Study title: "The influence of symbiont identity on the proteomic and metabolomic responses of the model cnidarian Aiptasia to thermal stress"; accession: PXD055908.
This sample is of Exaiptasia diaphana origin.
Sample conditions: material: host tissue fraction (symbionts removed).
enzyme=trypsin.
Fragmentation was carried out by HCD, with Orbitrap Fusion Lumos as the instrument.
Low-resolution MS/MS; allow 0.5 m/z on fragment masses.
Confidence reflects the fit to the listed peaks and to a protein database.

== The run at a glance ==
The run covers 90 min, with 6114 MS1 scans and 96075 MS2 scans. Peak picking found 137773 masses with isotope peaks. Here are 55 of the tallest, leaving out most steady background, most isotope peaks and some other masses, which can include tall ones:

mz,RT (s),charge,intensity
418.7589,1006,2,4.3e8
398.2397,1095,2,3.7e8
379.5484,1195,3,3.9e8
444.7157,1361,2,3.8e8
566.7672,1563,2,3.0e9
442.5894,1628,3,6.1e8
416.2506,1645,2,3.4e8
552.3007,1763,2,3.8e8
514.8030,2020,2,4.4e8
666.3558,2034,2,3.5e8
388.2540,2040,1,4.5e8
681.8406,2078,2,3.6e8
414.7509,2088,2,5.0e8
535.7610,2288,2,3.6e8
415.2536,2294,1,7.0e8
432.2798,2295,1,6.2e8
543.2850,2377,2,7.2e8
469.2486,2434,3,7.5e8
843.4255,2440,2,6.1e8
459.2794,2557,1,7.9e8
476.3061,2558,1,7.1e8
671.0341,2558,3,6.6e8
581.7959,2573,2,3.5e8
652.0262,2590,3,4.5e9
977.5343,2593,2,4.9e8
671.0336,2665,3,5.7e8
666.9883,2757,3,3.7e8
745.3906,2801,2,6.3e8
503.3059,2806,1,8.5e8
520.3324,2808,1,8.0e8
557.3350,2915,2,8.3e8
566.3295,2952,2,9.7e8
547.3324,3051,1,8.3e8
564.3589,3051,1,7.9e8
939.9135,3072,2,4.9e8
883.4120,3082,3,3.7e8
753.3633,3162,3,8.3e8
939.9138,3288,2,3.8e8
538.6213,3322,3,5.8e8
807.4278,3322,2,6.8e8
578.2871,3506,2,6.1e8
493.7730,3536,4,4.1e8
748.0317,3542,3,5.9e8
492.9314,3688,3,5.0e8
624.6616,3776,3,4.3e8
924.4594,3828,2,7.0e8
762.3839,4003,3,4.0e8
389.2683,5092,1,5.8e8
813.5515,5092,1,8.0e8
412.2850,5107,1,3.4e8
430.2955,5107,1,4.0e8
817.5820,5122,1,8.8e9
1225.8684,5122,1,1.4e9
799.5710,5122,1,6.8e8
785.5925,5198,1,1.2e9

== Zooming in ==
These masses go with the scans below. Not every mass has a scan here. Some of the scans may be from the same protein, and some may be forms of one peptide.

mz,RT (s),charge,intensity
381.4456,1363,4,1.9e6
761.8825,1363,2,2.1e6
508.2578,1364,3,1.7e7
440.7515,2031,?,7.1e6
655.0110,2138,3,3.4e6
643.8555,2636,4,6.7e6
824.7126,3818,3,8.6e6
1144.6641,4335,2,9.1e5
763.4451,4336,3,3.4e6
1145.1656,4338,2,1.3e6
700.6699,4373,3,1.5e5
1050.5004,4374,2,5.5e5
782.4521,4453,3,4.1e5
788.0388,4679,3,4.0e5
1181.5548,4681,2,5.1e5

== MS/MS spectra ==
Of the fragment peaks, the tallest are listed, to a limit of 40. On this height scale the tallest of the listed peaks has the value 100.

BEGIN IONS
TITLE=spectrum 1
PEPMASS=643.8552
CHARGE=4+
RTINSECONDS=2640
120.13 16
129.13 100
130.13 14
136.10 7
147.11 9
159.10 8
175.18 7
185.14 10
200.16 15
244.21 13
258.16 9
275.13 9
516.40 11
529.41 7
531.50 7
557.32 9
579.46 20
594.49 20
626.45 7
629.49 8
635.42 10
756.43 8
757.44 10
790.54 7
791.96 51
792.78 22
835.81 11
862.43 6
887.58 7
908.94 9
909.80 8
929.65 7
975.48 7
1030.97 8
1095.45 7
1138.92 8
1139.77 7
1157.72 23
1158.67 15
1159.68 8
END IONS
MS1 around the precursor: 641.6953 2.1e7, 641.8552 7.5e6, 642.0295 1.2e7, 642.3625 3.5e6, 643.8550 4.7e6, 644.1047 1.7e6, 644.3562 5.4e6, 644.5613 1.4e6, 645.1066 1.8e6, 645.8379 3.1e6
ID: AKPSENEFSALLKPTSDKIAAVQK, 0.99
Source protein: CAP N-terminal domain-containing protein (A0A913WY12)
Fragment matches: 129.13 (y1-H2O+), 791.96 (y15++ or y22+++), 1157.72 (y11+), 579.46 (y11++), 120.13 (imm. F), 1158.67 (y11+ isotope), 200.16 (b2+), 516.40 (y5+), 835.81 (y16++), 635.42 (b12-H2O++), 757.44 (y7+), 258.16 (y2-NH3+), 147.11 (y1+), 557.32 (y16+++), 908.94 (y17++ or b17++), 275.13 (y2+), 1030.97 (y19++), 1138.92 (y21++), 629.49 (y6+), 1095.45 (y20++)

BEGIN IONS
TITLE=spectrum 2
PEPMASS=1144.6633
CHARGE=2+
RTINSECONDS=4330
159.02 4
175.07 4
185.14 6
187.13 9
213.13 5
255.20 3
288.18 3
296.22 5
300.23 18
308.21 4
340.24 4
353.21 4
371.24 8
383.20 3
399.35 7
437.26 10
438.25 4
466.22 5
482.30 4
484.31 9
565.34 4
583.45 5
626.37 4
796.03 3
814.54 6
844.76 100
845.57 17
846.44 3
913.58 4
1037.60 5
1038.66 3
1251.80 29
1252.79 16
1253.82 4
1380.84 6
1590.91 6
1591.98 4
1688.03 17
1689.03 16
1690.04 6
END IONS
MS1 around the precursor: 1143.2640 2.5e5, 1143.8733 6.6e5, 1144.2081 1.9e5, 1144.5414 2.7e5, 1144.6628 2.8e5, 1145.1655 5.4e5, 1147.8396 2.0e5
ID: SVLVTTPPIEPLQVTATVLGPR, 0.90
Source protein: Uncharacterized protein (A0A913YHM7)
Fragment matches: 844.76 (y16++), 1251.80 (y12+), 300.23 (b3+), 1688.03 (y16+), 1689.03 (y16+ isotope), 1252.79 (y12+ isotope), 187.13 (b2+), 371.24 (a4+), 399.35 (b4+), 1380.84 (y13+), 1590.91 (y15+), 814.54 (y8+), 583.45 (b6-H2O+), 1037.60 (b10+), 159.02 (a2+), 482.30 (b5-H2O+), 175.07 (y1+), 1591.98 (y15+ isotope), 626.37 (y12++), 913.58 (y9+), 796.03 (y15++), 1038.66 (b10+ isotope), 255.20 (y2-NH3+)

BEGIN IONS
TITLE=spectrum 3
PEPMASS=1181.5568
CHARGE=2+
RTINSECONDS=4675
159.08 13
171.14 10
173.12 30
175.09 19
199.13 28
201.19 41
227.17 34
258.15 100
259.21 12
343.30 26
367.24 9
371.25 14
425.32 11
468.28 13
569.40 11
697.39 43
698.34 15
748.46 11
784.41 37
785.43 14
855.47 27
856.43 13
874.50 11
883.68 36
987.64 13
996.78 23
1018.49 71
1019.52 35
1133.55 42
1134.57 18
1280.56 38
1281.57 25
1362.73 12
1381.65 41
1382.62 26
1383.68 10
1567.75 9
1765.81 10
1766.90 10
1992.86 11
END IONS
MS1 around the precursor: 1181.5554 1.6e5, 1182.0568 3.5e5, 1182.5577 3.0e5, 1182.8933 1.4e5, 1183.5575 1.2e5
ID: SLGLPEPTWTFDYASPFYDR, 0.99
Source protein: Uncharacterized protein (A0A913YHM7)
Fragment matches: 258.15 (b3+), 1018.49 (y8+), 697.39 (y5+), 1133.55 (y9+), 1381.65 (y11+), 201.19 (b2+), 1280.56 (y10+), 784.41 (y6+), 883.68 (y14++), 1019.52 (y8+ isotope), 173.12 (a2+), 855.47 (y7+), 1382.62 (y11+ isotope), 343.30 (a4+), 1281.57 (y10+ isotope), 996.78 (y16++), 175.09 (y1+), 1134.57 (y9+ isotope), 698.34 (y5+ isotope), 785.43 (y6+ isotope), 371.25 (b4+), 159.08 (imm. W), 987.64 (y16-H2O++), 468.28 (b5+), 856.43 (y7+ isotope), 569.40 (a6+), 874.50 (y14-H2O++), 1766.90 (y14+ isotope), 1765.81 (y14+), 1567.75 (y12+)

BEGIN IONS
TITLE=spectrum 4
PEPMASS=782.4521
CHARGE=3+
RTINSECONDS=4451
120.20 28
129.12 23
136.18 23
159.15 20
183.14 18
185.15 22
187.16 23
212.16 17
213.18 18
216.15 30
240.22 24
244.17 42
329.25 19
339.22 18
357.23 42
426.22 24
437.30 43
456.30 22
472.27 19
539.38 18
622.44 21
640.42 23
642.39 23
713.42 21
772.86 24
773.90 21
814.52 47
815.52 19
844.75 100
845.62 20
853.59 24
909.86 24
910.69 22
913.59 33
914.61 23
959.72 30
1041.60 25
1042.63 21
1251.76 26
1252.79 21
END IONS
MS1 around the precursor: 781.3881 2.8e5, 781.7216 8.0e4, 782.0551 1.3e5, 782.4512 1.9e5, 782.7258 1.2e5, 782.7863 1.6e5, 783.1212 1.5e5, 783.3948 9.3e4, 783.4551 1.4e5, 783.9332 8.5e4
Relative to scan 2, the neutral mass is about 57.02 Da heavier. Shared peaks include that scan's y8+, y9+, y12+ and y16++. Moved by the same mass: scan 2's b2+ to 244.17, b3+ to 357.23, b4+ to 456.30.
ID: [Carbamidomethyl]-SVLVTTPPIEPLQVTATVLGPR, 0.70; or other, 0.30
Source protein: Uncharacterized protein (A0A913YHM7), if the peptide is right
Fragment matches: 844.75 (y16++), 814.52 (y8+), 357.23 (b3+), 244.17 (b2+), 913.59 (y9+), 216.15 (a2+), 1251.76 (y12+), 1041.60 (y10+), 642.39 (y6+), 914.61 (y9+ isotope), 640.42 (b6-H2O+), 456.30 (b4+), 1252.79 (y12+ isotope), 713.42 (y7+), 1042.63 (y10+ isotope), 329.25 (y3+), 815.52 (y8+ isotope), 339.22 (b3-H2O+), 539.38 (b5-H2O+)

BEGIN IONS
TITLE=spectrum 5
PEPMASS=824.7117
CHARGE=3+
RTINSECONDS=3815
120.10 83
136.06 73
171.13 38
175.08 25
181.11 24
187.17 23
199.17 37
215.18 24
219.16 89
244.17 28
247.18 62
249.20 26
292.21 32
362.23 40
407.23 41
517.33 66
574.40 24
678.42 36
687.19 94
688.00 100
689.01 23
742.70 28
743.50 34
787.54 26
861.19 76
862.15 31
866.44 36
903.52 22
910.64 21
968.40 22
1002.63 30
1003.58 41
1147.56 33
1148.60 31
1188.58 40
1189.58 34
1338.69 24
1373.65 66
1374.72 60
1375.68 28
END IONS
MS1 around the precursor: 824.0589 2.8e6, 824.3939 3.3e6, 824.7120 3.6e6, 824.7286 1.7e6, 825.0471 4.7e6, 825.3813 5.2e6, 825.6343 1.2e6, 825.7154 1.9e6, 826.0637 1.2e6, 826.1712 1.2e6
ID: VFYQDVFAEPEGSHSFDGVWR, 0.99
Source protein: Caveolin (A0A913XX73)
Fragment matches: 687.19 (y12++), 219.16 (a2+), 120.10 (imm. F), 861.19 (y15++), 136.06 (imm. Y), 1373.65 (y12+), 517.33 (y4+), 247.18 (b2+), 1374.72 (y12+ isotope), 1003.58 (y8+), 866.44 (y7+), 1147.56 (y10+), 742.70 (y19+++ or y13-H2O++), 787.54 (y14++), 175.08 (y1+), 181.11 (y2++), 574.40 (y10++), 968.40 (y17++), 910.64 (y16++)

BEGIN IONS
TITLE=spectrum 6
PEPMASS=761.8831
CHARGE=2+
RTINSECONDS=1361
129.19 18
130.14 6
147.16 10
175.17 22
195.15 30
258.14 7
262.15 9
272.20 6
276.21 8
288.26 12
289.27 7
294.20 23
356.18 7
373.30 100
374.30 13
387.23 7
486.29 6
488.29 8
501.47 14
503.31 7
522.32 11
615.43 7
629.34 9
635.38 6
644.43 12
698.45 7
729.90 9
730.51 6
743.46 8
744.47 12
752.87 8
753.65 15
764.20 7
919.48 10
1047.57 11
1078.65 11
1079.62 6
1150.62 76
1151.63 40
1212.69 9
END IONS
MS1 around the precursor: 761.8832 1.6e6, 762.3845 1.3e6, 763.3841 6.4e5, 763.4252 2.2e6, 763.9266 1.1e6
ID: GHVLDIEDRDPTR, 0.99
Source protein: Caveolin (A0A913XX73)
Fragment matches: 373.30 (y3+), 1150.62 (b10+), 1151.63 (b10+ isotope), 195.15 (b2+), 294.20 (b3+), 175.17 (y1+), 501.47 (y8++), 374.30 (y3+ isotope), 644.43 (y5+), 522.32 (b5+), 1212.69 (y10-NH3+), 488.29 (y4+), 752.87 (prec-H2O++), 258.14 (y2-H2O+), 356.18 (y3-NH3+), 635.38 (b6+)

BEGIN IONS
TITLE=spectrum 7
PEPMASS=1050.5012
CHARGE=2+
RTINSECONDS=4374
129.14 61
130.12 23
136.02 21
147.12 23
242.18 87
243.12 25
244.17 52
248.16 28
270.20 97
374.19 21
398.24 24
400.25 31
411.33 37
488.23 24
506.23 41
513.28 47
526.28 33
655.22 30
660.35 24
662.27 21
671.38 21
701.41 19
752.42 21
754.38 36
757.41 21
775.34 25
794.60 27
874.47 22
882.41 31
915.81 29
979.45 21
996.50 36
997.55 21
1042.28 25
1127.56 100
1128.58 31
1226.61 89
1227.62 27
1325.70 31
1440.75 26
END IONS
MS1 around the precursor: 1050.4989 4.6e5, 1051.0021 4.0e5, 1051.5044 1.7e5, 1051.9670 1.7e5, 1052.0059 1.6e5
ID: [Acetyl]-AGVQDFDVVMNKVEDYTK, 0.99
Source protein: CAP N-terminal domain-containing protein (A0A913WY12)
Fragment matches: 1127.56 (y9+), 270.20 (b3+), 1226.61 (y10+), 242.18 (a3+), 129.14 (y1-H2O+), 513.28 (b5+), 411.33 (y3+), 754.38 (y6+), 996.50 (y8+), 526.28 (y4+), 1128.58 (y9+ isotope), 882.41 (y7+), 1325.70 (y11+), 655.22 (y5+), 915.81 (y15++), 248.16 (y2+), 1227.62 (y10+ isotope), 794.60 (y13++), 1440.75 (y12+), 775.34 (b7+), 1042.28 (prec-NH3++), 660.35 (b6+), 398.24 (b4+), 147.12 (y1+), 874.47 (b8+), 757.41 (b7-H2O+), 979.45 (y8-NH3+), 997.55 (y8+ isotope), 136.02 (imm. Y)

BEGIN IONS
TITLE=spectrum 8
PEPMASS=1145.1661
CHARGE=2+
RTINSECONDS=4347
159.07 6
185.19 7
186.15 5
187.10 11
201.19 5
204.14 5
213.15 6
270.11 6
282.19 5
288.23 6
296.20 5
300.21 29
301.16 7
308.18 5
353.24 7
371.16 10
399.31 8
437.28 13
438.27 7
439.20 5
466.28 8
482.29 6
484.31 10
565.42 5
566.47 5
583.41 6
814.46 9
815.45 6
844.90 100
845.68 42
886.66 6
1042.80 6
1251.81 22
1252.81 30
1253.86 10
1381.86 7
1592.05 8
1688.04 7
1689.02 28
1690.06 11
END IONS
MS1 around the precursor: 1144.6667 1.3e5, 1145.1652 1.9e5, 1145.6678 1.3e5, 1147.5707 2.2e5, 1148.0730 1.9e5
ID: SVLVTTPPIEPLQVTATVLGPR at M+1, 0.80; or SVLVTTPPIEPLQ[Deamidated]VTATVLGPR, 0.05
The 1 Da shift has two readings: isotope or deamidation.
Source protein: Uncharacterized protein (A0A913YHM7)
Fragment matches, assuming the first: 844.90 (y16++), 300.21 (b3+), 1251.81 (y12+), 187.10 (b2+), 371.16 (a4+), 814.46 (y8+), 399.31 (b4+), 1688.04 (y16+), 583.41 (b6-H2O+), 482.29 (b5-H2O+), 1042.80 (y20-H2O++), 159.07 (a2+), 282.19 (b3-H2O+)

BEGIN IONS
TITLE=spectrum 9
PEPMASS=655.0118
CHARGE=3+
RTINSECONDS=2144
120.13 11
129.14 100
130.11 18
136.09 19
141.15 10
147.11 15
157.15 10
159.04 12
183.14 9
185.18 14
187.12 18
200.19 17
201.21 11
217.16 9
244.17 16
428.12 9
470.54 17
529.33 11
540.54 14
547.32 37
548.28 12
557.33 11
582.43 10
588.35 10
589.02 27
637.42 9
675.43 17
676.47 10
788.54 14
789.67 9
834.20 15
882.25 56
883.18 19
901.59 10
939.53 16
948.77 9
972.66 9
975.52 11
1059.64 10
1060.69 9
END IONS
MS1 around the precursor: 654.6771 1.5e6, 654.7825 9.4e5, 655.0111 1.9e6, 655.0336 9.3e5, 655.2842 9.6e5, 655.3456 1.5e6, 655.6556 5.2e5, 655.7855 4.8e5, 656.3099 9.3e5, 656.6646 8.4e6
ID: AKPSENEFSALLKPTSDK at M+1, 0.99
Source protein: CAP N-terminal domain-containing protein (A0A913WY12)
Fragment matches: 129.14 (y1-H2O+), 882.25 (y16++), 547.32 (y5+), 200.19 (b2+), 675.43 (y6+), 244.17 (y2-H2O+), 147.11 (y1+), 788.54 (y7+), 548.28 (y5+ isotope), 120.13 (imm. F), 529.33 (y5-H2O+), 901.59 (y8+), 1059.64 (y10+), 183.14 (b2-NH3+), 972.66 (y9+)

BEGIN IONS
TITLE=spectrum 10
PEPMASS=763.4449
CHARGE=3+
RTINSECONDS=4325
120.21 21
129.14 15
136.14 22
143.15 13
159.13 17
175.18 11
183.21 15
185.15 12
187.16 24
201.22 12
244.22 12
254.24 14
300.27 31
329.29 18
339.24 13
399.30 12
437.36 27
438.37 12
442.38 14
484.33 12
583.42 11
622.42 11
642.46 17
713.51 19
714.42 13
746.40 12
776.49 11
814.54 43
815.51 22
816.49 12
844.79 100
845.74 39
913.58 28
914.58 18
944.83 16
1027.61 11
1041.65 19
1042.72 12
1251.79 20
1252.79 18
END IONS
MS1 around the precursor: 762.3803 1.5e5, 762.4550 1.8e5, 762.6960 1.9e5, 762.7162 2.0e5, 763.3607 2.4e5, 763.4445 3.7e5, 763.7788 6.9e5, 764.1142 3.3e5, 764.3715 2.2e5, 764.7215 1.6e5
The same neutral mass as scan 2, at another charge and at about the same time. Recurring here: that scan's b2+, b3+, b4+, y1+, y8+, y9+, y12+ and y16++.
ID: SVLVTTPPIEPLQVTATVLGPR, 0.99
Source protein: Uncharacterized protein (A0A913YHM7)
Fragment matches: 844.79 (y16++), 814.54 (y8+), 300.27 (b3+), 913.58 (y9+), 187.16 (b2+), 815.51 (y8+ isotope), 1251.79 (y12+), 1041.65 (y10+), 713.51 (y7+), 329.29 (y3+), 1252.79 (y12+ isotope), 914.58 (y9+ isotope), 159.13 (a2+), 642.46 (y6+), 254.24 (y2-H2O+), 442.38 (y4+), 399.30 (b4+), 1042.72 (y10+ isotope), 175.18 (y1+), 583.42 (b6-H2O+)

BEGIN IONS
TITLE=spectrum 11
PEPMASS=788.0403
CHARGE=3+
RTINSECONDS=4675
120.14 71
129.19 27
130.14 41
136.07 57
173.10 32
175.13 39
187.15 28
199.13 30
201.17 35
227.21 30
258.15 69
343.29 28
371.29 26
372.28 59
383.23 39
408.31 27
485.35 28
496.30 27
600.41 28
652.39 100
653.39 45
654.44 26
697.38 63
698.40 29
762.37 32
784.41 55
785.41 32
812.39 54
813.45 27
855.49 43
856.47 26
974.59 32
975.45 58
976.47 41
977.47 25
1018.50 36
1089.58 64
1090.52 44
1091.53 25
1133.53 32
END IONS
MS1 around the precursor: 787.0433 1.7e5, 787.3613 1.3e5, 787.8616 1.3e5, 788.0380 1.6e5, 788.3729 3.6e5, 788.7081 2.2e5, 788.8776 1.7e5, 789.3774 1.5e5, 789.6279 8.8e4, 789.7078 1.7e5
Same neutral mass as scan 3, in a different charge state and at about the same time. Shared peaks include that scan's b3+, b4+, y1+, y5+, y6+, y7+, y8+ and y9+.
ID: SLGLPEPTWTFDYASPFYDR, 0.99
Source protein: Uncharacterized protein (A0A913YHM7)
Fragment matches: 120.14 (imm. F), 258.15 (b3+), 697.38 (y5+), 136.07 (imm. Y), 784.41 (y6+), 855.49 (y7+), 175.13 (y1+), 1018.50 (y8+), 201.17 (b2+), 1133.53 (y9+), 785.41 (y6+ isotope), 173.10 (a2+), 227.21 (y3++), 698.40 (y5+ isotope), 343.29 (a4+), 600.41 (y4+), 371.29 (b4+), 856.47 (y7+ isotope)

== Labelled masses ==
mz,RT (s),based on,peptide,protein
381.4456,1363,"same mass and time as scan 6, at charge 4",GHVLDIEDRDPTR,Caveolin (A0A913XX73)
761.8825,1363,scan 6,GHVLDIEDRDPTR,Caveolin (A0A913XX73)
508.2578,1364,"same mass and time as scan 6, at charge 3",GHVLDIEDRDPTR,Caveolin (A0A913XX73)
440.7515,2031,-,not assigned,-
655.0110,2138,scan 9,AKPSENEFSALLKPTSDK at M+1,CAP N-terminal domain-containing protein (A0A913WY12)
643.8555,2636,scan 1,AKPSENEFSALLKPTSDKIAAVQK,CAP N-terminal domain-containing protein (A0A913WY12)
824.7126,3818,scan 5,VFYQDVFAEPEGSHSFDGVWR,Caveolin (A0A913XX73)
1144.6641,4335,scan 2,SVLVTTPPIEPLQVTATVLGPR,Uncharacterized protein (A0A913YHM7)
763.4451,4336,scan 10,SVLVTTPPIEPLQVTATVLGPR,Uncharacterized protein (A0A913YHM7)
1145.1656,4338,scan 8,SVLVTTPPIEPLQVTATVLGPR at M+1 (uncertain),Uncharacterized protein (A0A913YHM7)
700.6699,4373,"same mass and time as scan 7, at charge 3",[Acetyl]-AGVQDFDVVMNKVEDYTK,CAP N-terminal domain-containing protein (A0A913WY12)
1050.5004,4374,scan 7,[Acetyl]-AGVQDFDVVMNKVEDYTK,CAP N-terminal domain-containing protein (A0A913WY12)
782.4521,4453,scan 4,[Carbamidomethyl]-SVLVTTPPIEPLQVTATVLGPR (uncertain),"Uncharacterized protein (A0A913YHM7), if the peptide is right"
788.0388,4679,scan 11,SLGLPEPTWTFDYASPFYDR,Uncharacterized protein (A0A913YHM7)
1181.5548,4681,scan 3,SLGLPEPTWTFDYASPFYDR,Uncharacterized protein (A0A913YHM7)

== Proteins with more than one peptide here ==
- Scans 1, 7 and 9: 3 peptides of CAP N-terminal domain-containing protein (A0A913WY12). These scans cover residues 2-19 and 53-76 of its 163 residues.
- Scans 2, 3, 8, 10 and 11: 2 peptides of Uncharacterized protein (A0A913YHM7). These scans cover residues 2344-2363 and 2726-2747 of its 2910 residues. Scan 4 may belong here too.
- Scans 5 and 6: 2 peptides of Caveolin (A0A913XX73). These scans cover residues 30-42 and 49-69 of its 166 residues.